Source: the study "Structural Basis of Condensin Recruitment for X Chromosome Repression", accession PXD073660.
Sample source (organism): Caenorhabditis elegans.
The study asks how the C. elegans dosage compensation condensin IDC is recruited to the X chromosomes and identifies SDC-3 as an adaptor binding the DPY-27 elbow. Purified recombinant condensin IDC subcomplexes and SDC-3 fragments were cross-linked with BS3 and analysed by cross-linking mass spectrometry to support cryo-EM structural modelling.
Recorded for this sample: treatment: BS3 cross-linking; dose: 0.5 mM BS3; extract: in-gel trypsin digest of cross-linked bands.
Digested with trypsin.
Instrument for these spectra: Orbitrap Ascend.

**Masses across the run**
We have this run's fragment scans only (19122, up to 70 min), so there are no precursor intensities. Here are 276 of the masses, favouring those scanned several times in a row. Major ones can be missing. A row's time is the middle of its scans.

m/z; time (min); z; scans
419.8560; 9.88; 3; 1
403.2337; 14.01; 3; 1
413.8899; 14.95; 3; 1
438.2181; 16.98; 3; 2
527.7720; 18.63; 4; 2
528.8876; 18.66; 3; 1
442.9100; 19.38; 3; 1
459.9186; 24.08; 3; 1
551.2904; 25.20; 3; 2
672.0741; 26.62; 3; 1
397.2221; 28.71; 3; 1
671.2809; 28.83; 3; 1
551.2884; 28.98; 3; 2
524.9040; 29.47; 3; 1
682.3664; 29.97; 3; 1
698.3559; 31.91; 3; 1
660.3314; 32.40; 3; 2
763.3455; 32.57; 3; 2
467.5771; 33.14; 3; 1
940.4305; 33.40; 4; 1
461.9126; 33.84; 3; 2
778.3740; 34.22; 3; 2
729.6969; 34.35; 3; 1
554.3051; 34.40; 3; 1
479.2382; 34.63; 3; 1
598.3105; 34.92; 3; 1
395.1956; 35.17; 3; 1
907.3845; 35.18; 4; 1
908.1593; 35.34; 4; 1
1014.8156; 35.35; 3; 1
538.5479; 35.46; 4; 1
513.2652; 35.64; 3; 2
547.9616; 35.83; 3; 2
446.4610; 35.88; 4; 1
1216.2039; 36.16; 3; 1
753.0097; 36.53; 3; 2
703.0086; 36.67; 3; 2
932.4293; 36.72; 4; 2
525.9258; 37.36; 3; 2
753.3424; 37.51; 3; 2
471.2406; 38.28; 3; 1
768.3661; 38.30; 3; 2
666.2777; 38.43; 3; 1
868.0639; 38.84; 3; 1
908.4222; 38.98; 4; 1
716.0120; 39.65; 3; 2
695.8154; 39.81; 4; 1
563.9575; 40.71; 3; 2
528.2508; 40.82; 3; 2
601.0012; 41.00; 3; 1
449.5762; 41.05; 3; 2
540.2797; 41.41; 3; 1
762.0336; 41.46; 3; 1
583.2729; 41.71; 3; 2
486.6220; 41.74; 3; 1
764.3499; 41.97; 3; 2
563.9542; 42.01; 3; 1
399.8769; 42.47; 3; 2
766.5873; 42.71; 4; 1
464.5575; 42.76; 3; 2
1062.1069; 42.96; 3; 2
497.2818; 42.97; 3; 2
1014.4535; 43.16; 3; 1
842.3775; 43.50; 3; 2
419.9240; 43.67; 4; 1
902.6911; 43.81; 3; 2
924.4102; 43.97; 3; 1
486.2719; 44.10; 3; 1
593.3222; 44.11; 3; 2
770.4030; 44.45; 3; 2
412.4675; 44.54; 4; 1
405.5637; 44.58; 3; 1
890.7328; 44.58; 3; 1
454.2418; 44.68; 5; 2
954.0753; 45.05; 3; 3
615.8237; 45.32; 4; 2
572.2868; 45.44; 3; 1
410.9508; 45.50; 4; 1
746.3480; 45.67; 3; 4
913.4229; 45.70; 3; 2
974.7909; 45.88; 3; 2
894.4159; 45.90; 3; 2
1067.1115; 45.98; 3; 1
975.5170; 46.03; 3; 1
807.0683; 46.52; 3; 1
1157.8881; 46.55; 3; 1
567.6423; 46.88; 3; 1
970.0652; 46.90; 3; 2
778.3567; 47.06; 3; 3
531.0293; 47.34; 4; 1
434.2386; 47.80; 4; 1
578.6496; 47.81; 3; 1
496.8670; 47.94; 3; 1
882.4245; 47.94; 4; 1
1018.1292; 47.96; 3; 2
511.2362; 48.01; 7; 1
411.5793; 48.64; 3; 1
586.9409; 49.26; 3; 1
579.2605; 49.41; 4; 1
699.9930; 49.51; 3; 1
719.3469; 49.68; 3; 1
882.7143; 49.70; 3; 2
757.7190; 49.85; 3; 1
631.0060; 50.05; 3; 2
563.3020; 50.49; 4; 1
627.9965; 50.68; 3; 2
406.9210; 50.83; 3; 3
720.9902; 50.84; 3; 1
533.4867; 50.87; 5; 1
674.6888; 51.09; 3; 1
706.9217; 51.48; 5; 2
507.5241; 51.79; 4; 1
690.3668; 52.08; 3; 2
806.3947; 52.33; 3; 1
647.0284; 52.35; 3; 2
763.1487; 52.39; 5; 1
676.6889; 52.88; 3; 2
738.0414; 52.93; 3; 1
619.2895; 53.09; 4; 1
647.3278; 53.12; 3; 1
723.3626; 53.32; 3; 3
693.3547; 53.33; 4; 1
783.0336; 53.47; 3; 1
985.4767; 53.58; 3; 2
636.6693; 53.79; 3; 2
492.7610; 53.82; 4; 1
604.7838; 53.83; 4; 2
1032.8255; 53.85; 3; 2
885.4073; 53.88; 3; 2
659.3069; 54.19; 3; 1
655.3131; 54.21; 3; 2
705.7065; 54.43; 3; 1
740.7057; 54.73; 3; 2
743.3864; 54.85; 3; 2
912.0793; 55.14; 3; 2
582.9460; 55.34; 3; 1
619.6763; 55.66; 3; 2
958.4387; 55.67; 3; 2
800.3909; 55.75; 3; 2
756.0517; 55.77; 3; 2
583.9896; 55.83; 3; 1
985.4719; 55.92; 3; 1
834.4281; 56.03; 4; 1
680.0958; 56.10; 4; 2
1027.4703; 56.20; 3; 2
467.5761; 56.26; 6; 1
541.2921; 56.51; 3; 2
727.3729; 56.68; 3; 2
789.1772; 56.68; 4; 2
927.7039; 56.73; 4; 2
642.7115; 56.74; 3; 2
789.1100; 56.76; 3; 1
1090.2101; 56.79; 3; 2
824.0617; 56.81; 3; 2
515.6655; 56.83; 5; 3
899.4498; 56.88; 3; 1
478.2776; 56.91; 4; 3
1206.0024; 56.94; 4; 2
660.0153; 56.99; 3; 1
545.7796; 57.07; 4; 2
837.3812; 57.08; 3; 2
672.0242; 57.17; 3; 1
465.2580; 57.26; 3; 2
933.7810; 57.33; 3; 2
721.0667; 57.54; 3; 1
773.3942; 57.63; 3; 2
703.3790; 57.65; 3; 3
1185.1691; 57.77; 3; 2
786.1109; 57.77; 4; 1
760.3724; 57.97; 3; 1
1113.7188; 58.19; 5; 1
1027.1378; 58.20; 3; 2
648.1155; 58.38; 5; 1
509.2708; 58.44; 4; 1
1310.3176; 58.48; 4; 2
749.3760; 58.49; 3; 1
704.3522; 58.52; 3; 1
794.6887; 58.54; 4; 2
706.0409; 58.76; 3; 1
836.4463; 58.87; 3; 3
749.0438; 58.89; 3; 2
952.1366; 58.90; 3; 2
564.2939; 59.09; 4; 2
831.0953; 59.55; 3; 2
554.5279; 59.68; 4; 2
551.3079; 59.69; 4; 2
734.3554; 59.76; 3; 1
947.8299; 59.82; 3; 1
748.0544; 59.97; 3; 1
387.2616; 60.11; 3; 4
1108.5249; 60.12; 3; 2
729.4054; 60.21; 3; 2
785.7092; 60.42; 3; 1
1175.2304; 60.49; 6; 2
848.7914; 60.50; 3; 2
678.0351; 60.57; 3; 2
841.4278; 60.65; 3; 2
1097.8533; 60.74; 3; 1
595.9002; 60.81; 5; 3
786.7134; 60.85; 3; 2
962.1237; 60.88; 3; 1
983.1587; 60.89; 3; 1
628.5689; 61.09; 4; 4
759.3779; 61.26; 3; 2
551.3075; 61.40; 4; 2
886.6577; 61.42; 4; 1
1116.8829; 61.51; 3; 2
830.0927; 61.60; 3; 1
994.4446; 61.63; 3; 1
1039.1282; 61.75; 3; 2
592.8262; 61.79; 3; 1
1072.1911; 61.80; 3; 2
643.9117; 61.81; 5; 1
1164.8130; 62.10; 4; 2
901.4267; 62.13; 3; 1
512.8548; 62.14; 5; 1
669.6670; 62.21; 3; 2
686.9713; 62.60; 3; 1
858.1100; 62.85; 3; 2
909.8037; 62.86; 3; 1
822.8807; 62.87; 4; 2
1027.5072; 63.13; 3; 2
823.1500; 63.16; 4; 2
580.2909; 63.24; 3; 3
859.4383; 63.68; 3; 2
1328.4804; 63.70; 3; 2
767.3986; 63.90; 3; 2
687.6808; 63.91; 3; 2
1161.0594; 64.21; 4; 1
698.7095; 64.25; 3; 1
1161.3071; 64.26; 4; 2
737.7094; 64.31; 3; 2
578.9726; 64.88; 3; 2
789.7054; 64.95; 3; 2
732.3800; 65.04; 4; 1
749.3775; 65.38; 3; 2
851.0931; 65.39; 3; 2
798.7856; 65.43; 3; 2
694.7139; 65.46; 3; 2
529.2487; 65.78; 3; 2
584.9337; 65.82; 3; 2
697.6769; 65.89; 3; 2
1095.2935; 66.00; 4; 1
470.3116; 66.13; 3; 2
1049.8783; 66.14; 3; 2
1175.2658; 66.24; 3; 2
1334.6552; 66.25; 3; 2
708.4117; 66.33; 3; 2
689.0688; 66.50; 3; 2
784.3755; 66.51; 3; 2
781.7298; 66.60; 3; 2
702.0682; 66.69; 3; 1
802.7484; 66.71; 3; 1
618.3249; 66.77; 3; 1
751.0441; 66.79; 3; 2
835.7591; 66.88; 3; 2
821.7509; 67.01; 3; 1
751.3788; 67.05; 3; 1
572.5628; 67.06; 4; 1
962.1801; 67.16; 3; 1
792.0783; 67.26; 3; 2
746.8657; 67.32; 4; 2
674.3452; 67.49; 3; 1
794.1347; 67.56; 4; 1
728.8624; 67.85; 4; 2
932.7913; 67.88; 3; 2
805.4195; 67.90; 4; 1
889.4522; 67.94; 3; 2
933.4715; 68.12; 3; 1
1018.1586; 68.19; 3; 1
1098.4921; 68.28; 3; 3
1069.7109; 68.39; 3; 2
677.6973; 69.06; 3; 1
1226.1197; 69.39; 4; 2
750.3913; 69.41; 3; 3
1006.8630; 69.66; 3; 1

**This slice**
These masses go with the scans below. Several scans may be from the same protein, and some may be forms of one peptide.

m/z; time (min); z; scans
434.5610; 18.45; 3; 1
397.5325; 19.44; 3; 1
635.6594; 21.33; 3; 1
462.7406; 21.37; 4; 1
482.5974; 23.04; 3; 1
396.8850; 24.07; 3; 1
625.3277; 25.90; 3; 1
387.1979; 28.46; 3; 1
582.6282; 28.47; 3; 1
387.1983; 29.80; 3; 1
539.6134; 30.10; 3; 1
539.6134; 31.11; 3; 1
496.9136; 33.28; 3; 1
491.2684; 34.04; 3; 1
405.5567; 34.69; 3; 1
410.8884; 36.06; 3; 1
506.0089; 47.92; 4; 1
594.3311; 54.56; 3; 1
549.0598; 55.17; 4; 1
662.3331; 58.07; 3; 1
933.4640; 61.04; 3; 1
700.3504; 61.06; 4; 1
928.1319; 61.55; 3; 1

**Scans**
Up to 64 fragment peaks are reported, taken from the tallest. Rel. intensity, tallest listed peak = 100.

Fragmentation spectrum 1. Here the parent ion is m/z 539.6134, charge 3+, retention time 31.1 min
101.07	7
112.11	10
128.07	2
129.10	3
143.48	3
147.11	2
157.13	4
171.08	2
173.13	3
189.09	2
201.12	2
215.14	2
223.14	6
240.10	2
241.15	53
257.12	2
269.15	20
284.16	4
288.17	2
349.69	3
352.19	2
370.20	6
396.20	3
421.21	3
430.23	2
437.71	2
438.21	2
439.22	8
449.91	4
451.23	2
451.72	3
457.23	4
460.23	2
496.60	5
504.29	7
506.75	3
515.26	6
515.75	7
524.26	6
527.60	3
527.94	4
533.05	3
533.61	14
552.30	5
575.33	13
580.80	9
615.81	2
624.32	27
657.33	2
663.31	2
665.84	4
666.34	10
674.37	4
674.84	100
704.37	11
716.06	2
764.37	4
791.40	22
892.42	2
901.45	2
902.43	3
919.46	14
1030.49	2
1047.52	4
Leading candidate: [Delta:H(2)C(2)]-ELTSLQQSEASNRK
Certainty: highly likely, 85%
Other possibilities: -
From: Mitotic chromosome and X-chromosome-associated protein mix-1 (mix-1, Q09591)
Peak labels: {"101.07": "imm. Q", "128.07": "a1", "129.10": "y1-H2O", "147.11": "y1", "171.08": "internal TS-H2O", "173.13": "internal SL-CO", "189.09": "internal TS", "201.12": "internal SL", "215.14": "internal LT", "241.15": "a2", "257.12": "internal QQ", "269.15": "b2", "288.17": "y5²⁺", "352.19": "b3-H2O", "370.20": "b3", "396.20": "y7²⁺", "430.23": "internal TSLQ", "439.22": "b4-H2O", "451.23": "y8-H2O²⁺", "451.72": "y8-NH3²⁺", "457.23": "b4", "460.23": "y8²⁺", "504.29": "y4", "515.26": "y9-H2O²⁺", "515.75": "y9-NH3²⁺", "524.26": "y9²⁺", "533.61": "p-H2O³⁺", "552.30": "b5-H2O", "575.33": "y5", "580.80": "y10²⁺", "615.81": "y11-NH3²⁺", "624.32": "y11²⁺", "665.84": "y12-H2O²⁺", "666.34": "y12-NH3²⁺", "674.84": "y12²⁺", "704.37": "y6", "791.40": "y7", "901.45": "y8-H2O", "902.43": "y8-NH3", "919.46": "y8", "1030.49": "y9-NH3", "1047.52": "y9"}

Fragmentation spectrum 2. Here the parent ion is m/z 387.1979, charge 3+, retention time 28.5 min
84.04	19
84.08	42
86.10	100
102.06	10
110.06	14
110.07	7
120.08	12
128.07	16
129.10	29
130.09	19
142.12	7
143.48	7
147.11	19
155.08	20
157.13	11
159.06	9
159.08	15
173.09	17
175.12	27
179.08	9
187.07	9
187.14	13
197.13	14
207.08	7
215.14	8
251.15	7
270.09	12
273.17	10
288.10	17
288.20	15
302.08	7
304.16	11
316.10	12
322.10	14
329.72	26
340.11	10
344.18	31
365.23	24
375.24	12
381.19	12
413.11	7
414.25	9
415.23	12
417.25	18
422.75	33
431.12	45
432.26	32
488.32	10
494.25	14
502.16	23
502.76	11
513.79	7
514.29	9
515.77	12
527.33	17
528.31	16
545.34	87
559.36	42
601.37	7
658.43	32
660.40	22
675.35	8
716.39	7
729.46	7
Leading candidate: [Delta:H(2)C(2)]-EC[Carbamidomethyl]DALIREK
Certainty: highly likely, 90%
Other possibilities: -
From: Mitotic chromosome and X-chromosome-associated protein mix-1 (mix-1, Q09591)
Peak labels: {"84.04": "imm. E-H2O", "84.08": "imm. K-NH3", "86.10": "imm. L/I", "102.06": "imm. E", "128.07": "a1", "129.10": "y1-H2O", "130.09": "y1-NH3", "147.11": "y1", "159.08": "internal DA-CO", "187.07": "internal DA", "273.17": "y4²⁺", "288.10": "a2", "316.10": "b2", "329.72": "y5²⁺", "365.23": "y6²⁺", "381.19": "p-H2O³⁺", "413.11": "b3-H2O", "414.25": "y3-H2O", "415.23": "y3-NH3", "422.75": "y7²⁺", "431.12": "b3", "432.26": "y3", "494.25": "y8-NH3²⁺", "502.16": "b4", "502.76": "y8²⁺", "527.33": "y4-H2O", "528.31": "y4-NH3", "545.34": "y4", "658.43": "y5", "729.46": "y6"}

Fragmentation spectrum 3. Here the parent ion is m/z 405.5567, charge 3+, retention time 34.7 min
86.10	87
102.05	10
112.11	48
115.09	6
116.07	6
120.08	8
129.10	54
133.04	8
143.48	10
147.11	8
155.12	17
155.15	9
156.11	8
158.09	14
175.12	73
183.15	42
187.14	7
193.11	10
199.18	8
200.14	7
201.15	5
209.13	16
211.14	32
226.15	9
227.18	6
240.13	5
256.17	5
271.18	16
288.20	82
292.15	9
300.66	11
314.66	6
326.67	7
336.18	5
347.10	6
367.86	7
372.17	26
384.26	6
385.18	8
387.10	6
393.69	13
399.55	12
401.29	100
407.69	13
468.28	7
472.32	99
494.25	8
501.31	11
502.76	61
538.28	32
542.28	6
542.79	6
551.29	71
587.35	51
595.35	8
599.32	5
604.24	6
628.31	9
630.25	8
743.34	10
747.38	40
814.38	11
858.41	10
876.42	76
Leading candidate: [Delta:H(2)C(2)]-IAKEC[Carbamidomethyl]DALIR
Certainty: highly likely, 85%
Other possibilities: -
From: Mitotic chromosome and X-chromosome-associated protein mix-1 (mix-1, Q09591)
Peak labels: {"86.10": "imm. L/I", "102.05": "imm. E", "112.11": "a1", "133.04": "imm. C(cam)", "158.09": "y1-NH3", "175.12": "y1", "183.15": "a2", "199.18": "internal LI-CO", "200.14": "internal AK", "201.15": "y3²⁺", "211.14": "b2", "227.18": "internal LI", "271.18": "y2-NH3", "288.20": "y2", "314.66": "b5²⁺", "347.10": "internal C[Carbamidomethyl]DA", "372.17": "b6²⁺", "384.26": "y3-NH3", "399.55": "p-H2O³⁺", "401.29": "y3", "407.69": "b7²⁺", "468.28": "b4", "472.32": "y4", "494.25": "y8-NH3²⁺", "502.76": "y8²⁺", "538.28": "y9²⁺", "587.35": "y5", "628.31": "b5", "743.34": "b6", "747.38": "y6", "814.38": "b7", "858.41": "y7-H2O", "876.42": "y7"}

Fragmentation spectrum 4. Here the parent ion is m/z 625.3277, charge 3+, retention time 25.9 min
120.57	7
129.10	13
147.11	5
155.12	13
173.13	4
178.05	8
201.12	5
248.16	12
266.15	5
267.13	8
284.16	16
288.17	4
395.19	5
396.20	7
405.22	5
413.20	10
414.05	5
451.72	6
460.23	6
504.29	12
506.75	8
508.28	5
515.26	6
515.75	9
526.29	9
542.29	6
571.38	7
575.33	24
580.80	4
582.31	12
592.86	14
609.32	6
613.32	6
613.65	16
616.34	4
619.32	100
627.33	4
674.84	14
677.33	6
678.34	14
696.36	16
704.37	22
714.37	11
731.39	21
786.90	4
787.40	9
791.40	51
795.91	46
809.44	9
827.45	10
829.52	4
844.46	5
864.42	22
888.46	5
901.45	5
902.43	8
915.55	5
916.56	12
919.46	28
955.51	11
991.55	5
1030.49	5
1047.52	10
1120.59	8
Relative to scan 1, the neutral mass is about 257.14 Da heavier. Shared peaks include scan 1's y6, y7, y7²⁺, y8, y8²⁺, y9, y10²⁺ and y12²⁺. Moved by the same mass: that scan's b2 to 526.29 (b4 here), b3 to 627.33 (b5 here), b4 to 714.37 (b6 here).
Leading candidate: [Delta:H(2)C(2)]-EKELTSLQQSEASNRK
Certainty: highly likely, 90%
Other possibilities: -
From: Mitotic chromosome and X-chromosome-associated protein mix-1 (mix-1, Q09591)
Peak labels: {"129.10": "y1-H2O", "147.11": "y1", "173.13": "internal SL-CO", "201.12": "internal SL", "266.15": "b2-H2O", "267.13": "b2-NH3", "284.16": "b2", "288.17": "y5²⁺", "395.19": "b3-H2O", "396.20": "y7²⁺", "405.22": "b7-H2O²⁺", "413.20": "b3", "451.72": "y8-NH3²⁺", "460.23": "y8²⁺", "504.29": "y4", "508.28": "b4-H2O", "515.26": "y9-H2O²⁺", "515.75": "y9-NH3²⁺", "526.29": "b4", "542.29": "b9²⁺", "575.33": "y5", "580.80": "y10²⁺", "609.32": "b5-H2O", "619.32": "p-H2O³⁺", "627.33": "b5", "674.84": "y12²⁺", "677.33": "b12-NH3²⁺", "696.36": "b6-H2O", "704.37": "y6", "714.37": "b6", "731.39": "y13²⁺", "786.90": "y14-H2O²⁺", "787.40": "y14-NH3²⁺", "791.40": "y7", "795.91": "y14²⁺", "809.44": "b7-H2O", "827.45": "b7", "901.45": "y8-H2O", "902.43": "y8-NH3", "919.46": "y8", "955.51": "b8", "1030.49": "y9-NH3", "1047.52": "y9"}

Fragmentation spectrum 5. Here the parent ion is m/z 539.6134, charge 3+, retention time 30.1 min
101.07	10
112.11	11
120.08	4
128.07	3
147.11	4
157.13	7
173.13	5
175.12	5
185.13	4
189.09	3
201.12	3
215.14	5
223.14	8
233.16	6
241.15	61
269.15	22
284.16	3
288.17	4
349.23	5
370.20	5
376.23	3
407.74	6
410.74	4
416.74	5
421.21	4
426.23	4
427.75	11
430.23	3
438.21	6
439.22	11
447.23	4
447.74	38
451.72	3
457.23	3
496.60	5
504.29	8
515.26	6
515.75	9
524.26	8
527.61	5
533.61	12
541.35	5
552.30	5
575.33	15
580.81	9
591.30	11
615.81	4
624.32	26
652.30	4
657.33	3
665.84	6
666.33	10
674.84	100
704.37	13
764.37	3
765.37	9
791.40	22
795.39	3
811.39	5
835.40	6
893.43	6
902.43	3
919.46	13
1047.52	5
The same precursor as scan 1. Shared peaks include that scan's y6, y7, y8, y9, y9²⁺, y10²⁺, y11²⁺ and y12²⁺.
Leading candidate: [Delta:H(2)C(2)]-ELTSLQQSEASNRK
Certainty: highly likely, 85%
Other possibilities: -
From: Mitotic chromosome and X-chromosome-associated protein mix-1 (mix-1, Q09591)
Peak labels: {"101.07": "imm. Q", "128.07": "a1", "147.11": "y1", "173.13": "internal SL-CO", "189.09": "internal TS", "201.12": "internal SL", "215.14": "internal LT", "241.15": "a2", "269.15": "b2", "288.17": "y5²⁺", "370.20": "b3", "430.23": "internal TSLQ", "439.22": "b4-H2O", "451.72": "y8-NH3²⁺", "457.23": "b4", "504.29": "y4", "515.26": "y9-H2O²⁺", "515.75": "y9-NH3²⁺", "524.26": "y9²⁺", "533.61": "p-H2O³⁺", "552.30": "b5-H2O", "575.33": "y5", "580.81": "y10²⁺", "615.81": "y11-NH3²⁺", "624.32": "y11²⁺", "665.84": "y12-H2O²⁺", "666.33": "y12-NH3²⁺", "674.84": "y12²⁺", "704.37": "y6", "791.40": "y7", "902.43": "y8-NH3", "919.46": "y8", "1047.52": "y9"}

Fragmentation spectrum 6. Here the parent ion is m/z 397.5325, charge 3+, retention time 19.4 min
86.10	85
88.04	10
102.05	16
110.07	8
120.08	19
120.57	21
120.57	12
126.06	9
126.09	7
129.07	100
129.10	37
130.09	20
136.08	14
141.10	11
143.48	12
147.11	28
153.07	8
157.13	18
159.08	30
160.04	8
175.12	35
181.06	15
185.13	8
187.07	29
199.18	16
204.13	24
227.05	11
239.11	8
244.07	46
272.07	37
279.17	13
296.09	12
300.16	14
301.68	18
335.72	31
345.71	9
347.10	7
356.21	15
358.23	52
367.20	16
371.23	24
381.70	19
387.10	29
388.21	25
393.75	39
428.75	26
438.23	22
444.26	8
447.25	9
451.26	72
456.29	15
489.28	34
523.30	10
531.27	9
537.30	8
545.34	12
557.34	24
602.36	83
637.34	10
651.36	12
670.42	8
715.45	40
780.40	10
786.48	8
Leading candidate: EC[Carbamidomethyl]DALIRE[Carbamidomethyl]K
Certainty: more likely than not, 75%
Other possibilities: -
From: Mitotic chromosome and X-chromosome-associated protein mix-1 (mix-1, Q09591), if the peptide is right
Peak labels: {"86.10": "imm. L/I", "88.04": "imm. D", "102.05": "a1", "129.10": "y1-H2O", "130.09": "y1-NH3", "147.11": "y1", "272.07": "b2-H2O", "300.16": "internal DAL", "301.68": "y4²⁺", "347.10": "internal C[Carbamidomethyl]DA", "358.23": "y5²⁺", "387.10": "b3-H2O", "393.75": "y6²⁺", "451.26": "y7²⁺", "489.28": "y3", "531.27": "y8²⁺", "602.36": "y4", "715.45": "y5", "786.48": "y6"}

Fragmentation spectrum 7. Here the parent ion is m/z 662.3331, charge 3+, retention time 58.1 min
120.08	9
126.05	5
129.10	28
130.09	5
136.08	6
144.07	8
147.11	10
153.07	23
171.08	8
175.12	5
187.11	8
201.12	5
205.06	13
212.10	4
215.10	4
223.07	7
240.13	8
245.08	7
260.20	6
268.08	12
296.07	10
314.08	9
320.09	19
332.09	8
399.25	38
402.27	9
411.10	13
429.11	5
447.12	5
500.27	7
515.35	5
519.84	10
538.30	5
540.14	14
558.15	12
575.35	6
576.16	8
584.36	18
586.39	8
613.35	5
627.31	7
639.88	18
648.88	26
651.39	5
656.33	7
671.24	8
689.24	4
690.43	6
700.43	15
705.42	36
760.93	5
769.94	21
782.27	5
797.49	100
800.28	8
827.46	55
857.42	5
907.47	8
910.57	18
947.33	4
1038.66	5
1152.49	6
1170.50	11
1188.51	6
Leading candidate: [Acetyl]-EC[Carbamidomethyl]DELEEKLPNAIAALK
Certainty: more likely than not, 80%
Other possibilities: -
From: Mitotic chromosome and X-chromosome-associated protein mix-1 (mix-1, Q09591), if the peptide is right
Peak labels: {"129.10": "y1-H2O", "130.09": "y1-NH3", "144.07": "a1", "147.11": "y1", "212.10": "internal PN", "245.08": "internal DE", "260.20": "y2", "314.08": "b2-H2O", "332.09": "b2", "399.25": "y8²⁺", "402.27": "y4", "429.11": "b3-H2O", "447.12": "b3", "500.27": "internal LEEK", "515.35": "y5", "519.84": "y10²⁺", "538.30": "internal PNAIAA", "558.15": "b4-H2O", "575.35": "y11-H2O²⁺", "576.16": "b4", "584.36": "y11²⁺", "586.39": "y6", "639.88": "y12-H2O²⁺", "648.88": "y12²⁺", "656.33": "p-H2O³⁺", "671.24": "b5-H2O", "689.24": "b5", "700.43": "y7", "705.42": "y13²⁺", "760.93": "y14-H2O²⁺", "769.94": "y14²⁺", "797.49": "y8", "800.28": "b6-H2O", "827.46": "y15²⁺", "907.47": "y16²⁺", "910.57": "y9", "947.33": "b7", "1038.66": "y10", "1170.50": "b9-H2O", "1188.51": "b9"}

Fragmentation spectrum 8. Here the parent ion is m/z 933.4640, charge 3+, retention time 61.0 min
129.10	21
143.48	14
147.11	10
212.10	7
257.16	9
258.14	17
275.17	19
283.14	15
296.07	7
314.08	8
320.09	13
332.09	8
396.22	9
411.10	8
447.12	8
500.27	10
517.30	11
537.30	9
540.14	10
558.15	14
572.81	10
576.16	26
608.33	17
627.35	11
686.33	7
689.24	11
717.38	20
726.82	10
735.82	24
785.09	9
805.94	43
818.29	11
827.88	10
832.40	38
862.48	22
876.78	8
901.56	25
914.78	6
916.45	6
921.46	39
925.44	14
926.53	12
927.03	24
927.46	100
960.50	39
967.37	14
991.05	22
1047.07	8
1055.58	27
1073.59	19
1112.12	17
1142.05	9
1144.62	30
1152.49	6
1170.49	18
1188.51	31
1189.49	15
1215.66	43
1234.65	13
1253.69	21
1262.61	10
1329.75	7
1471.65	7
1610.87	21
Leading candidate: [Acetyl]-EC[Carbamidomethyl]DELEEKLPNAIAALKDAELEQK
Certainty: more likely than not, 70%
Other possibilities: -
From: Mitotic chromosome and X-chromosome-associated protein mix-1 (mix-1, Q09591), if the peptide is right
Peak labels: {"129.10": "y1-H2O", "147.11": "y1", "212.10": "internal PN", "257.16": "y2-H2O", "258.14": "y2-NH3", "275.17": "y2", "283.14": "internal PNA", "314.08": "b2-H2O", "332.09": "b2", "396.22": "internal LPNA", "447.12": "b3", "500.27": "y4-NH3", "517.30": "y4", "537.30": "y9²⁺", "558.15": "b4-H2O", "572.81": "y10²⁺", "576.16": "b4", "608.33": "y11²⁺", "689.24": "b5", "717.38": "y6", "726.82": "b12-H2O²⁺", "735.82": "b12²⁺", "805.94": "y15²⁺", "818.29": "b6", "827.88": "b14²⁺", "832.40": "y7", "862.48": "y16²⁺", "926.53": "y17²⁺", "927.03": "y17²⁺ M+1", "927.46": "p-H2O³⁺", "960.50": "y8", "991.05": "y18²⁺", "1055.58": "y19²⁺", "1073.59": "y9", "1112.12": "y20²⁺", "1144.62": "y10", "1170.49": "b9-H2O", "1188.51": "b9", "1215.66": "y11", "1262.61": "b22²⁺", "1610.87": "y15"}

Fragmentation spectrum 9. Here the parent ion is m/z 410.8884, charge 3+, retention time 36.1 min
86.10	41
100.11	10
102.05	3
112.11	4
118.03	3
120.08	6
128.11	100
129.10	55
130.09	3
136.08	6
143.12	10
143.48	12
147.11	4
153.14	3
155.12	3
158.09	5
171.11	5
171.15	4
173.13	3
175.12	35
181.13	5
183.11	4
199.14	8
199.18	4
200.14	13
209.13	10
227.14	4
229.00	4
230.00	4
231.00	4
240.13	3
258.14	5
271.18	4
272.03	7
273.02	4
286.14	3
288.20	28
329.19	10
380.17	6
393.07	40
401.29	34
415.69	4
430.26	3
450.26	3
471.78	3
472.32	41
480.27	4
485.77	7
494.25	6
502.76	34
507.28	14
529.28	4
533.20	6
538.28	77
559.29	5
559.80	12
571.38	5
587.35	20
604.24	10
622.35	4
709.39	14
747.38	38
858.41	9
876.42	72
Compared with scan 3, the neutral mass is about 16.00 Da heavier. The peaks in common include scan 3's y2, y3, y4, y5, y6, y7, y8²⁺ and y9²⁺. Shifted by that mass, divided by the ion's charge: scan 3's b2 to 227.14, b6²⁺ to 380.17, b7²⁺ to 415.69.
Leading candidate: [Acetyl]-IAKEC[Carbamidomethyl]DALIR
Certainty: highly likely, 85%
Other possibilities: -
From: Mitotic chromosome and X-chromosome-associated protein mix-1 (mix-1, Q09591)
Peak labels: {"86.10": "imm. L/I", "102.05": "imm. E", "128.11": "a1", "158.09": "y1-NH3", "175.12": "y1", "199.14": "a2", "200.14": "internal AK", "209.13": "b2-H2O", "227.14": "b2", "240.13": "internal KE-H2O", "258.14": "internal KE", "271.18": "y2-NH3", "288.20": "y2", "380.17": "b6²⁺", "401.29": "y3", "415.69": "b7²⁺", "472.32": "y4", "494.25": "y8-NH3²⁺", "502.76": "y8²⁺", "529.28": "y9-H2O²⁺", "533.20": "internal KEC[Carbamidomethyl]D", "538.28": "y9²⁺", "587.35": "y5", "747.38": "y6", "858.41": "y7-H2O", "876.42": "y7"}

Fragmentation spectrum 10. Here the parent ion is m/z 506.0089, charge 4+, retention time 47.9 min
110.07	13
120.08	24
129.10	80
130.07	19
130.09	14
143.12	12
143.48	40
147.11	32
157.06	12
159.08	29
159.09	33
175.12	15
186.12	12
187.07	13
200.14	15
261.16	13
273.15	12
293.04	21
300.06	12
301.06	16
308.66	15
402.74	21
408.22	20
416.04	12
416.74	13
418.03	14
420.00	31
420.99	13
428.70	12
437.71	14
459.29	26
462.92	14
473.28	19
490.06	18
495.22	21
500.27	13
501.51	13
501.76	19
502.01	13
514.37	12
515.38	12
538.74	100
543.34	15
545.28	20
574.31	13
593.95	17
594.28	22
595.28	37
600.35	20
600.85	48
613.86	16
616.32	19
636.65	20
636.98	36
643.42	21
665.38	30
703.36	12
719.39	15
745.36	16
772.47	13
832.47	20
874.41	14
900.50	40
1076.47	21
Leading candidate: LKKFEWLSDEEAHFNK
Certainty: almost certain, 99%
Other possibilities: -
From: Mitotic chromosome and X-chromosome-associated protein mix-1 (mix-1, Q09591)
Peak labels: {"110.07": "imm. H", "120.08": "imm. F", "129.10": "y1-H2O", "130.09": "y1-NH3", "147.11": "y1", "159.09": "imm. W", "261.16": "y2", "273.15": "y4²⁺", "308.66": "y5²⁺", "408.22": "y3", "416.74": "b6²⁺", "428.70": "y7-H2O²⁺", "437.71": "y7²⁺", "473.28": "b7²⁺", "495.22": "y8²⁺", "501.51": "p-H2O⁴⁺", "501.76": "p-NH3⁴⁺", "502.01": "p-NH3⁴⁺ M+1", "538.74": "y9²⁺", "545.28": "y4", "574.31": "b9²⁺", "593.95": "y14³⁺", "594.28": "y14³⁺ M+1", "595.28": "y10²⁺", "616.32": "y5", "636.65": "y15³⁺", "636.98": "y15³⁺ M+1", "703.36": "b11²⁺", "745.36": "y6", "832.47": "b6", "874.41": "y7", "1076.47": "y9"}

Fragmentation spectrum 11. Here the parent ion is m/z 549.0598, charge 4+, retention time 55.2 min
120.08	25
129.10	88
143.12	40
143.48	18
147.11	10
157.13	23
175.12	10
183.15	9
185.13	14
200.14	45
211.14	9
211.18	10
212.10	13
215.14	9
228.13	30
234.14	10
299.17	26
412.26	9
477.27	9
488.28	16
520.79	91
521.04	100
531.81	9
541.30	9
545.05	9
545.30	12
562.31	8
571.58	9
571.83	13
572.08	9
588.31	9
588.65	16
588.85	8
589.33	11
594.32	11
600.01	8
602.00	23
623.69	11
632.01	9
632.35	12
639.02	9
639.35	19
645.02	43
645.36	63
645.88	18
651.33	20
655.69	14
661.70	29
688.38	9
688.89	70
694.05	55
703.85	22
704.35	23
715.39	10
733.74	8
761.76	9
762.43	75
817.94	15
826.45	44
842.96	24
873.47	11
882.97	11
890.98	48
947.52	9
Leading candidate: LPNAIAALKDAELEQKAAQAK
Certainty: almost certain, 99%
Other possibilities: -
From: Mitotic chromosome and X-chromosome-associated protein mix-1 (mix-1, Q09591)
Peak labels: {"129.10": "y1-H2O", "147.11": "y1", "183.15": "a2", "200.14": "y2-H2O", "211.14": "b2", "488.28": "y5", "520.79": "y20⁴⁺", "521.04": "y20⁴⁺ M+1", "562.31": "y16³⁺", "600.01": "y17³⁺", "623.69": "y18³⁺", "651.33": "y12²⁺", "661.70": "y19³⁺", "694.05": "y20³⁺", "715.39": "y13²⁺", "842.96": "y16²⁺"}

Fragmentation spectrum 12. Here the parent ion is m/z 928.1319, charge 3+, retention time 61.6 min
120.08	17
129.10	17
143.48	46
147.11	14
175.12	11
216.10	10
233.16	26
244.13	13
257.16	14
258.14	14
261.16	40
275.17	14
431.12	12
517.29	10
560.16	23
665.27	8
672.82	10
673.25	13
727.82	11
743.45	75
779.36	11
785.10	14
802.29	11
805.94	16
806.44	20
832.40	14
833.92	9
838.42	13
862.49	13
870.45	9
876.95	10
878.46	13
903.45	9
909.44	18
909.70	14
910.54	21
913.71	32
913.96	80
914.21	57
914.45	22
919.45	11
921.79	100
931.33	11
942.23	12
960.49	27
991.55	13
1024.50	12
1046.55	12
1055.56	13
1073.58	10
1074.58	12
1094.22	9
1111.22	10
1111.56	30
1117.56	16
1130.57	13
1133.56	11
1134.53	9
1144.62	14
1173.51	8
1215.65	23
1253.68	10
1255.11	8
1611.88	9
Leading candidate: [Delta:H(2)C(2)]-EC[Carbamidomethyl]DELEEKLPNAIAALKDAELEQK
Certainty: highly likely, 90%
Other possibilities: -
From: Mitotic chromosome and X-chromosome-associated protein mix-1 (mix-1, Q09591)
Peak labels: {"129.10": "y1-H2O", "147.11": "y1", "257.16": "y2-H2O", "258.14": "y2-NH3", "275.17": "y2", "431.12": "b3", "517.29": "y4", "560.16": "b4", "673.25": "b5", "727.82": "b12²⁺", "802.29": "b6", "805.94": "y15²⁺", "806.44": "y15²⁺ M+1", "832.40": "y7", "862.49": "y16²⁺", "931.33": "b7", "960.49": "y8", "1024.50": "b18-H2O²⁺", "1055.56": "y19²⁺", "1073.58": "y9", "1074.58": "y9 M+1", "1133.56": "b20²⁺", "1144.62": "y10", "1215.65": "y11"}

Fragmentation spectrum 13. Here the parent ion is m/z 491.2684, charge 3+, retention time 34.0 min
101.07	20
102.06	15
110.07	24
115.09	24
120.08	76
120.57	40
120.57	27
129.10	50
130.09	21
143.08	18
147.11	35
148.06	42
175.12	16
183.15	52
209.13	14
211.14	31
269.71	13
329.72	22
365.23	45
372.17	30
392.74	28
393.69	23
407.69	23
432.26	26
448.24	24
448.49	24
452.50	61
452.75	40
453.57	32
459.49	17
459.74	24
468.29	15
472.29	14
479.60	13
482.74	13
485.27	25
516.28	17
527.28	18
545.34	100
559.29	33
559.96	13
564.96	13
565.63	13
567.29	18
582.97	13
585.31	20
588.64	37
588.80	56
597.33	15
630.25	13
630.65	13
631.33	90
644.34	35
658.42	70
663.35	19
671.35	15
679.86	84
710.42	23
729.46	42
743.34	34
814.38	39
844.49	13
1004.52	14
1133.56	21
Leading candidate: [Delta:H(2)C(2)]-IAKEC[Carbamidomethyl]DALIREK
Certainty: less likely, 25%
Other possibilities: -
From: Mitotic chromosome and X-chromosome-associated protein mix-1 (mix-1, Q09591), if the peptide is right
Peak labels: {"102.06": "imm. E", "129.10": "y1-H2O", "130.09": "y1-NH3", "147.11": "y1", "183.15": "a2", "211.14": "b2", "329.72": "y5²⁺", "365.23": "y6²⁺", "372.17": "b6²⁺", "407.69": "b7²⁺", "432.26": "y3", "485.27": "p-H2O³⁺", "545.34": "y4", "567.29": "y9²⁺", "631.33": "y10²⁺", "658.42": "y5", "663.35": "b11²⁺", "729.46": "y6", "743.34": "b6", "814.38": "b7", "844.49": "y7", "1004.52": "y8", "1133.56": "y9"}

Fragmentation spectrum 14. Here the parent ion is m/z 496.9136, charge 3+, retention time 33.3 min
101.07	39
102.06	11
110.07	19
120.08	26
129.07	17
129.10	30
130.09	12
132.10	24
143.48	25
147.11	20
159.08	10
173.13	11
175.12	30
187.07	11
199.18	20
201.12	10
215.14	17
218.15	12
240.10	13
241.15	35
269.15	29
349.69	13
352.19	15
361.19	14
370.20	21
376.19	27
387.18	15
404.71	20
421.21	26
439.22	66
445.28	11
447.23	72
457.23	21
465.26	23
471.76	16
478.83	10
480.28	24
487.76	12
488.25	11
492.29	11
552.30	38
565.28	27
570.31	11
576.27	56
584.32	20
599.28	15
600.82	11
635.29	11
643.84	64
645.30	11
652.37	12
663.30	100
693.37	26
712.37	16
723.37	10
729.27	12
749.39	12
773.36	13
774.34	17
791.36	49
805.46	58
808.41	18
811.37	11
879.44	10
Compared with scan 1, this peptide measures about 128.10 Da lighter. Recurring here: scan 1's b2, b3 and b4. Moved by the same mass: that scan's y4 to 376.19 (y3 here), y5 to 447.23 (y4 here), y6 to 576.27 (y5 here), y7 to 663.30 (y6 here), y8 to 791.36 (y7 here).
Leading candidate: [Delta:H(2)C(2)]-ELTSLQQSEASNR
Certainty: highly likely, 90%
Other possibilities: -
From: Mitotic chromosome and X-chromosome-associated protein mix-1 (mix-1, Q09591)
Peak labels: {"101.07": "imm. Q", "102.06": "imm. E", "159.08": "internal AS", "173.13": "internal SL-CO", "175.12": "y1", "201.12": "internal SL", "215.14": "internal LT", "241.15": "a2", "269.15": "b2", "352.19": "b3-H2O", "370.20": "b3", "376.19": "y3", "387.18": "y7-H2O²⁺", "439.22": "b4-H2O", "447.23": "y4", "457.23": "b4", "552.30": "b5-H2O", "570.31": "b5", "576.27": "y5", "645.30": "y6-H2O", "663.30": "y6", "773.36": "y7-H2O", "774.34": "y7-NH3", "791.36": "y7", "808.41": "b7-H2O"}

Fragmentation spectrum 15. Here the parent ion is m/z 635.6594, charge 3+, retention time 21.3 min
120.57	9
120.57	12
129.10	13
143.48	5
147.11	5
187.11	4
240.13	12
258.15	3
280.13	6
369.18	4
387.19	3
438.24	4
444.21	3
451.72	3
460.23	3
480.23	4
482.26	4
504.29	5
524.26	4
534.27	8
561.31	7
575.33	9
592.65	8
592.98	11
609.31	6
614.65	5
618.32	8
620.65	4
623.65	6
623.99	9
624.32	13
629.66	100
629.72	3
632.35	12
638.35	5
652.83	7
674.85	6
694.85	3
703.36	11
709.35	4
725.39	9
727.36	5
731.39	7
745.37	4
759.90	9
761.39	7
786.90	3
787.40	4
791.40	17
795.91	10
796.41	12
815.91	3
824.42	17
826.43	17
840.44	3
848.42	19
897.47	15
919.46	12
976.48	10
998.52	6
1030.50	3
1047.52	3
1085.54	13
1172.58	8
Leading candidate: unassigned

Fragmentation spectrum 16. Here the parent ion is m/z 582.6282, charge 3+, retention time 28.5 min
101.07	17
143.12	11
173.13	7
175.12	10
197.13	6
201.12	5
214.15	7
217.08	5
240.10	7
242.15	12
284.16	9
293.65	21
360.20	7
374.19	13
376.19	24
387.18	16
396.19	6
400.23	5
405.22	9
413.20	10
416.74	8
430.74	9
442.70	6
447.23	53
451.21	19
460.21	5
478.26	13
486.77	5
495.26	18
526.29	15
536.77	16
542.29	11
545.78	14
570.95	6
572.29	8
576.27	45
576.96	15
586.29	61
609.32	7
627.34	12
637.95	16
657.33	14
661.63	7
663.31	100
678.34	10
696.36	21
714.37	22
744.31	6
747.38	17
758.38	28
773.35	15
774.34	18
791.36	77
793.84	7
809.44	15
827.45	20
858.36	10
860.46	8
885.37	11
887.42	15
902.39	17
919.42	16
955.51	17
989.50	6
Against scan 4, this peptide measures about 128.10 Da lighter. Shared peaks include scan 4's b2, b3, b4, b5, b6, b7, b8 and b9²⁺. Moved by the same mass: that scan's y4 to 376.19 (y3 here), y5 to 447.23 (y4 here), y6 to 576.27 (y5 here), y7 to 663.31 (y6 here), y8 to 791.36 (y7 here).
Leading candidate: [Delta:H(2)C(2)]-EKELTSLQQSEASNR
Certainty: more likely than not, 75%
Other possibilities: -
From: Mitotic chromosome and X-chromosome-associated protein mix-1 (mix-1, Q09591), if the peptide is right
Peak labels: {"101.07": "imm. Q", "173.13": "internal SL-CO", "175.12": "y1", "201.12": "internal SL", "214.15": "internal LQ-CO", "217.08": "internal SE", "242.15": "internal LQ", "284.16": "b2", "376.19": "y3", "387.18": "y7-H2O²⁺", "396.19": "y7²⁺", "405.22": "b7-H2O²⁺", "413.20": "b3", "447.23": "y4", "451.21": "y8-H2O²⁺", "460.21": "y8²⁺", "478.26": "b8²⁺", "526.29": "b4", "542.29": "b9²⁺", "576.27": "y5", "609.32": "b5-H2O", "627.34": "b5", "663.31": "y6", "696.36": "b6-H2O", "714.37": "b6", "773.35": "y7-H2O", "774.34": "y7-NH3", "791.36": "y7", "809.44": "b7-H2O", "827.45": "b7", "902.39": "y8-NH3", "919.42": "y8", "955.51": "b8"}

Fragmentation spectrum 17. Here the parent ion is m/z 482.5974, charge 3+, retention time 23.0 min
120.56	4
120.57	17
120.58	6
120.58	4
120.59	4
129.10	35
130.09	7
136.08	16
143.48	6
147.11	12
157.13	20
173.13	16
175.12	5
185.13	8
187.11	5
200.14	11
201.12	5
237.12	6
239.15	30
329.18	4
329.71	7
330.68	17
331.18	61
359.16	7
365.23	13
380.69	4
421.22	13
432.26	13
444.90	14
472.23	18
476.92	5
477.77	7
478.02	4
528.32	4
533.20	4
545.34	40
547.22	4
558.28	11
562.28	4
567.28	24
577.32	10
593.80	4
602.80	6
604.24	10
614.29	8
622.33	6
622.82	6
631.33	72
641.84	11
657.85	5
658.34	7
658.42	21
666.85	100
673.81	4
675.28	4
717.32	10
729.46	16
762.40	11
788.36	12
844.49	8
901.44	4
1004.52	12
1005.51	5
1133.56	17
Compared with scan 2, the neutral mass is about 286.20 Da heavier. The peaks in common include that scan's y1, y3, y4, y5, y5²⁺, y6 and y6²⁺. Moved by the same mass: scan 2's b3 to 717.32 (b6 here), b4 to 788.36 (b7 here).
Leading candidate: IAKEC[Carbamidomethyl]DALIREK
Certainty: almost certain, 99%
Other possibilities: -
From: Mitotic chromosome and X-chromosome-associated protein mix-1 (mix-1, Q09591)
Peak labels: {"129.10": "y1-H2O", "130.09": "y1-NH3", "147.11": "y1", "157.13": "a2", "185.13": "b2", "200.14": "internal AK", "329.18": "internal AKE", "329.71": "y5²⁺", "359.16": "b6²⁺", "365.23": "y6²⁺", "421.22": "y10³⁺", "432.26": "y3", "444.90": "y11³⁺", "476.92": "p-NH3³⁺", "528.32": "y4-NH3", "533.20": "internal KEC[Carbamidomethyl]D", "545.34": "y4", "558.28": "y9-H2O²⁺", "567.28": "y9²⁺", "622.33": "y10-H2O²⁺", "622.82": "y10-NH3²⁺", "631.33": "y10²⁺", "657.85": "y11-H2O²⁺", "658.34": "y11-H2O²⁺ M+1", "658.42": "y5", "666.85": "y11²⁺", "717.32": "b6", "729.46": "y6", "788.36": "b7", "844.49": "y7", "901.44": "b8", "1004.52": "y8", "1133.56": "y9"}

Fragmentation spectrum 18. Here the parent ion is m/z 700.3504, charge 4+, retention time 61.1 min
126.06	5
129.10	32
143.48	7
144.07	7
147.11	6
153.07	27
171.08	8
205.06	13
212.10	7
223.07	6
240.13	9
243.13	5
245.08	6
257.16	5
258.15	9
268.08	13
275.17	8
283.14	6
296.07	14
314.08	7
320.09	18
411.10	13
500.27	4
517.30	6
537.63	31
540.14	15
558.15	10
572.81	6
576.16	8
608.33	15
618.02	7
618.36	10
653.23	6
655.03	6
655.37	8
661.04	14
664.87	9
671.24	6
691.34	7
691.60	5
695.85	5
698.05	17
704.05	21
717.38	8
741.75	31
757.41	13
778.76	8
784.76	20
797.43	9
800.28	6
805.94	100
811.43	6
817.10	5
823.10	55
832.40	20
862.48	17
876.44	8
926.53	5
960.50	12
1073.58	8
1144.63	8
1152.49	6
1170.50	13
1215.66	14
Compared with scan 12, the neutral mass is about 16.00 Da heavier. Recurring here: that scan's y4, y7, y8, y9, y10, y11, y15²⁺ and y16²⁺. Moved by the same mass: that scan's b4 to 576.16.
Leading candidate: [Acetyl]-EC[Carbamidomethyl]DELEEKLPNAIAALKDAELEQK
Certainty: more likely than not, 75%
Other possibilities: -
From: Mitotic chromosome and X-chromosome-associated protein mix-1 (mix-1, Q09591), if the peptide is right
Peak labels: {"129.10": "y1-H2O", "144.07": "a1", "147.11": "y1", "212.10": "internal PN", "243.13": "internal EL", "245.08": "internal DE", "257.16": "y2-H2O", "258.15": "y2-NH3", "275.17": "y2", "283.14": "internal PNA", "314.08": "b2-H2O", "500.27": "y4-NH3", "517.30": "y4", "537.63": "y15³⁺", "558.15": "b4-H2O", "572.81": "y10²⁺", "576.16": "b4", "608.33": "y11²⁺", "618.02": "y17³⁺", "618.36": "y17³⁺ M+1", "661.04": "y18³⁺", "664.87": "y12²⁺", "671.24": "b5-H2O", "695.85": "p-H2O⁴⁺", "704.05": "y19³⁺", "717.38": "y6", "741.75": "y20³⁺", "757.41": "y14²⁺", "784.76": "y21³⁺", "797.43": "y15-NH3²⁺", "800.28": "b6-H2O", "805.94": "y15²⁺", "823.10": "y22³⁺", "832.40": "y7", "862.48": "y16²⁺", "876.44": "y23³⁺", "926.53": "y17²⁺", "960.50": "y8", "1073.58": "y9", "1144.63": "y10", "1170.50": "b9-H2O", "1215.66": "y11"}

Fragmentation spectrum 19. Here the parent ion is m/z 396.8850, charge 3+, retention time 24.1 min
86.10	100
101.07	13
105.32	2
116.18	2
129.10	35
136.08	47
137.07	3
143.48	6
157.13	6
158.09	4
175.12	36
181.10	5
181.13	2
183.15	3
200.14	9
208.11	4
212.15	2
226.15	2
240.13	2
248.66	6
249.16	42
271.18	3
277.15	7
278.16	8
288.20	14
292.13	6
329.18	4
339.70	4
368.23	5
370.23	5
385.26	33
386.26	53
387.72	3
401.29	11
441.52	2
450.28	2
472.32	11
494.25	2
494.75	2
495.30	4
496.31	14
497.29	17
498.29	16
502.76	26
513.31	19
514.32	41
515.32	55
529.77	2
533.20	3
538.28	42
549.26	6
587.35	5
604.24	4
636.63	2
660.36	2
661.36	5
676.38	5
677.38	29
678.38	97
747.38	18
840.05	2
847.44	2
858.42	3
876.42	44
Compared with scan 3, the neutral mass is about 26.02 Da lighter. Shared peaks include scan 3's y2, y3, y4, y5, y6, y7, y8²⁺ and y9²⁺.
Leading candidate: IAKEC[Carbamidomethyl]DALIR
Certainty: almost certain, 99%
Other possibilities: -
From: Mitotic chromosome and X-chromosome-associated protein mix-1 (mix-1, Q09591)
Peak labels: {"86.10": "imm. L/I", "157.13": "a2", "158.09": "y1-NH3", "175.12": "y1", "271.18": "y2-NH3", "288.20": "y2", "329.18": "internal AKE", "401.29": "y3", "472.32": "y4", "494.25": "y8-NH3²⁺", "494.75": "y8-NH3²⁺ M+1", "502.76": "y8²⁺", "533.20": "internal KEC[Carbamidomethyl]D", "538.28": "y9²⁺", "587.35": "y5", "747.38": "y6", "858.42": "y7-H2O", "876.42": "y7"}

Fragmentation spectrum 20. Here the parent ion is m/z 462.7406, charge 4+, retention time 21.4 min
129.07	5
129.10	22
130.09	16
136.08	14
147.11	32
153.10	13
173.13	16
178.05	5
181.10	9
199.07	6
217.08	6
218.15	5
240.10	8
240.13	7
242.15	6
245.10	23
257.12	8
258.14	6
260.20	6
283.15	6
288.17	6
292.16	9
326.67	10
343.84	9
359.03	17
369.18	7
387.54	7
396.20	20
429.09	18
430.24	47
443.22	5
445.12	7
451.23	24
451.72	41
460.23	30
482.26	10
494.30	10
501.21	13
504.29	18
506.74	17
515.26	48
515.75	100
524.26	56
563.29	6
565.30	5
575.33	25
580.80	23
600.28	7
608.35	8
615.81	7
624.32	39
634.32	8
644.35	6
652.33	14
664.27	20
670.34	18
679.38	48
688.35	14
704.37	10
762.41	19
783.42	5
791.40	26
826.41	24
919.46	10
Relative to scan 4, this peptide measures about 26.03 Da lighter. The peaks in common include scan 4's y5, y5²⁺, y6, y7, y7²⁺, y8, y8²⁺ and y10²⁺. Shifted by that mass: scan 4's b6 to 688.35.
Leading candidate: EKELTSLQQSEASNRK
Certainty: almost certain, 99%
Other possibilities: -
From: Mitotic chromosome and X-chromosome-associated protein mix-1 (mix-1, Q09591)
Peak labels: {"129.10": "y1-H2O", "130.09": "y1-NH3", "147.11": "y1", "199.07": "internal SE-H2O", "217.08": "internal SE", "240.13": "b2-H2O", "242.15": "internal LQ", "257.12": "internal QQ", "258.14": "b2", "288.17": "y5²⁺", "292.16": "b5-H2O²⁺", "369.18": "b3-H2O", "387.54": "y10³⁺", "396.20": "y7²⁺", "451.23": "y8-H2O²⁺", "451.72": "y8-NH3²⁺", "460.23": "y8²⁺", "482.26": "b4-H2O", "504.29": "y4", "515.26": "y9-H2O²⁺", "515.75": "y9-NH3²⁺", "524.26": "y9²⁺", "575.33": "y5", "580.80": "y10²⁺", "615.81": "y11-NH3²⁺", "624.32": "y11²⁺", "670.34": "b6-H2O", "688.35": "b6", "704.37": "y6", "783.42": "b7-H2O", "791.40": "y7", "919.46": "y8"}

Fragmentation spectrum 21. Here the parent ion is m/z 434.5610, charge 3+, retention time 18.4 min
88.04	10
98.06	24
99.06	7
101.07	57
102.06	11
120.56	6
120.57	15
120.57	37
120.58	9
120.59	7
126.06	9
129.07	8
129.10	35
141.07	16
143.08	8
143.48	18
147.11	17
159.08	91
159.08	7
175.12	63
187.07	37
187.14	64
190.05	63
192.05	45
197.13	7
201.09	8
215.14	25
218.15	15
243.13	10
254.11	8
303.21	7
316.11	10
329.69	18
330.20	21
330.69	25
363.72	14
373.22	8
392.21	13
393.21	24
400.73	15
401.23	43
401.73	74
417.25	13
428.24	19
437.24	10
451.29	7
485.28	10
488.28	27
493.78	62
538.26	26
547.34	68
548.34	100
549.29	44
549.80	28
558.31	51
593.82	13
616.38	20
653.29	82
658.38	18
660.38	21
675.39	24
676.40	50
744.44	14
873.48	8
Leading candidate: DAELEQKAAQAK
Certainty: almost certain, 99%
Other possibilities: -
From: Mitotic chromosome and X-chromosome-associated protein mix-1 (mix-1, Q09591)
Peak labels: {"88.04": "a1", "101.07": "imm. Q", "102.06": "imm. E", "129.10": "y1-H2O", "147.11": "y1", "159.08": "a2", "187.07": "b2", "218.15": "y2", "316.11": "b3", "417.25": "y4", "428.24": "y8-H2O²⁺", "437.24": "y8²⁺", "485.28": "y9-NH3²⁺", "488.28": "y5", "493.78": "y9²⁺", "558.31": "y10²⁺", "593.82": "y11²⁺", "616.38": "y6", "744.44": "y7", "873.48": "y8"}

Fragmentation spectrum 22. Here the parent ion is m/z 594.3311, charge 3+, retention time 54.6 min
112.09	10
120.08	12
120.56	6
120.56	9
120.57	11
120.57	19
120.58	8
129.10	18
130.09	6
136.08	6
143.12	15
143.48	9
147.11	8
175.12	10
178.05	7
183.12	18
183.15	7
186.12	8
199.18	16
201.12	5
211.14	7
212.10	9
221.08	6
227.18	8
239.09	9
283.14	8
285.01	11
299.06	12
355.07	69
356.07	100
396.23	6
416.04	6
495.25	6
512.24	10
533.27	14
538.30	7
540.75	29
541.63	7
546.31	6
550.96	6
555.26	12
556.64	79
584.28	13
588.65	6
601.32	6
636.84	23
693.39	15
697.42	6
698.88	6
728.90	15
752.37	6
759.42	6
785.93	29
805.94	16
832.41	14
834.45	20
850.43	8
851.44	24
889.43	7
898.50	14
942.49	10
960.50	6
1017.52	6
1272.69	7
Against scan 11, the neutral mass is about 412.24 Da lighter. Recurring here: that scan's b2 and y1. Moved by the same mass, divided by the ion's charge: that scan's y16²⁺ to 636.84 (y11²⁺ here), y20³⁺ to 556.64 (y15³⁺ here).
Leading candidate: LPNAIAALK[Carbamidomethyl]DAELEQK
Certainty: about even, 50%
Other possibilities: -
From: Mitotic chromosome and X-chromosome-associated protein mix-1 (mix-1, Q09591), if the peptide is right
Peak labels: {"129.10": "y1-H2O", "130.09": "y1-NH3", "147.11": "y1", "183.15": "a2", "211.14": "b2", "396.23": "b4", "556.64": "y15³⁺", "588.65": "p-NH3³⁺", "601.32": "y10²⁺", "636.84": "y11²⁺", "693.39": "y12²⁺", "728.90": "y13²⁺", "785.93": "y14²⁺", "832.41": "y7", "834.45": "y15²⁺", "1017.52": "y8", "1272.69": "y11"}

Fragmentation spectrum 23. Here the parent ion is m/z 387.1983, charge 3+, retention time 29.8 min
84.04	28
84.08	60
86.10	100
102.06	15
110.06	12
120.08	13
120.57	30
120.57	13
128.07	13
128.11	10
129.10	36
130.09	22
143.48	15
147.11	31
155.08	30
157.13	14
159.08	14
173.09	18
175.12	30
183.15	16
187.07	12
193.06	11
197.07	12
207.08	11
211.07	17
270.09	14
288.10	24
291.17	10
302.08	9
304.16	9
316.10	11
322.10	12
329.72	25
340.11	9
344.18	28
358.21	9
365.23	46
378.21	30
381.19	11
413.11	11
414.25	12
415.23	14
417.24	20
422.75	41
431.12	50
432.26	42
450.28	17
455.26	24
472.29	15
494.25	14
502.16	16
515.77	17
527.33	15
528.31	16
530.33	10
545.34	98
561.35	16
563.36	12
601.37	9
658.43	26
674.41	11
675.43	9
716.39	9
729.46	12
The same precursor as scan 2. The peaks in common include that scan's y1, y3, y4, y5, y5²⁺, y6, y6²⁺ and y7²⁺.
Leading candidate: [Delta:H(2)C(2)]-EC[Carbamidomethyl]DALIREK
Certainty: highly likely, 90%
Other possibilities: -
From: Mitotic chromosome and X-chromosome-associated protein mix-1 (mix-1, Q09591)
Peak labels: {"84.04": "imm. E-H2O", "84.08": "imm. K-NH3", "86.10": "imm. L/I", "102.06": "imm. E", "128.07": "a1", "129.10": "y1-H2O", "130.09": "y1-NH3", "147.11": "y1", "159.08": "internal DA-CO", "187.07": "internal DA", "288.10": "a2", "316.10": "b2", "329.72": "y5²⁺", "365.23": "y6²⁺", "381.19": "p-H2O³⁺", "413.11": "b3-H2O", "414.25": "y3-H2O", "415.23": "y3-NH3", "422.75": "y7²⁺", "431.12": "b3", "432.26": "y3", "494.25": "y8-NH3²⁺", "502.16": "b4", "527.33": "y4-H2O", "528.31": "y4-NH3", "545.34": "y4", "658.43": "y5", "729.46": "y6"}

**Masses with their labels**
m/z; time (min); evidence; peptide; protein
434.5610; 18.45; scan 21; DAELEQKAAQAK; mix-1
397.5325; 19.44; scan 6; EC[Carbamidomethyl]DALIRE[Carbamidomethyl]K (uncertain); mix-1, if the peptide is right
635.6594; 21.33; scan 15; unknown; -
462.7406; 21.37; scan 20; EKELTSLQQSEASNRK; mix-1
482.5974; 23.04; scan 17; IAKEC[Carbamidomethyl]DALIREK; mix-1
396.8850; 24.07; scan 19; IAKEC[Carbamidomethyl]DALIR; mix-1
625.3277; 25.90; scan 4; [Delta:H(2)C(2)]-EKELTSLQQSEASNRK; mix-1
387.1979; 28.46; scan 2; [Delta:H(2)C(2)]-EC[Carbamidomethyl]DALIREK; mix-1
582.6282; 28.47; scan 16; [Delta:H(2)C(2)]-EKELTSLQQSEASNR (uncertain); mix-1, if the peptide is right
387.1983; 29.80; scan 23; [Delta:H(2)C(2)]-EC[Carbamidomethyl]DALIREK; mix-1
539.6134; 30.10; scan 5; [Delta:H(2)C(2)]-ELTSLQQSEASNRK; mix-1
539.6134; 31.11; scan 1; [Delta:H(2)C(2)]-ELTSLQQSEASNRK; mix-1
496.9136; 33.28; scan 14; [Delta:H(2)C(2)]-ELTSLQQSEASNR; mix-1
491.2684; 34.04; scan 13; [Delta:H(2)C(2)]-IAKEC[Carbamidomethyl]DALIREK (only a guess); mix-1, if the peptide is right
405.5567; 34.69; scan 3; [Delta:H(2)C(2)]-IAKEC[Carbamidomethyl]DALIR; mix-1
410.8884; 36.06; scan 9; [Acetyl]-IAKEC[Carbamidomethyl]DALIR; mix-1
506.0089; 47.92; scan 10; LKKFEWLSDEEAHFNK; mix-1
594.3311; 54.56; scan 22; LPNAIAALK[Carbamidomethyl]DAELEQK (uncertain); mix-1, if the peptide is right
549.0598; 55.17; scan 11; LPNAIAALKDAELEQKAAQAK; mix-1
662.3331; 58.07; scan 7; [Acetyl]-EC[Carbamidomethyl]DELEEKLPNAIAALK (uncertain); mix-1, if the peptide is right
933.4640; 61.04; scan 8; [Acetyl]-EC[Carbamidomethyl]DELEEKLPNAIAALKDAELEQK (uncertain); mix-1, if the peptide is right
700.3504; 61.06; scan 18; [Acetyl]-EC[Carbamidomethyl]DELEEKLPNAIAALKDAELEQK (uncertain); mix-1, if the peptide is right
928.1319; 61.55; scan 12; [Delta:H(2)C(2)]-EC[Carbamidomethyl]DELEEKLPNAIAALKDAELEQK; mix-1

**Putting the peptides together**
- Scans 1, 2, 3, 4, 5, 9, 10, 11, 12, 14, 17, 19, 20, 21 and 23: 10 peptides of Mitotic chromosome and X-chromosome-associated protein mix-1 (mix-1, Q09591). These scans cover residues 861-889, 907-918, 929-944 and 950-965 of its 1244 residues. Scans 6, 7, 8, 13, 16, 18 and 22 may belong here too.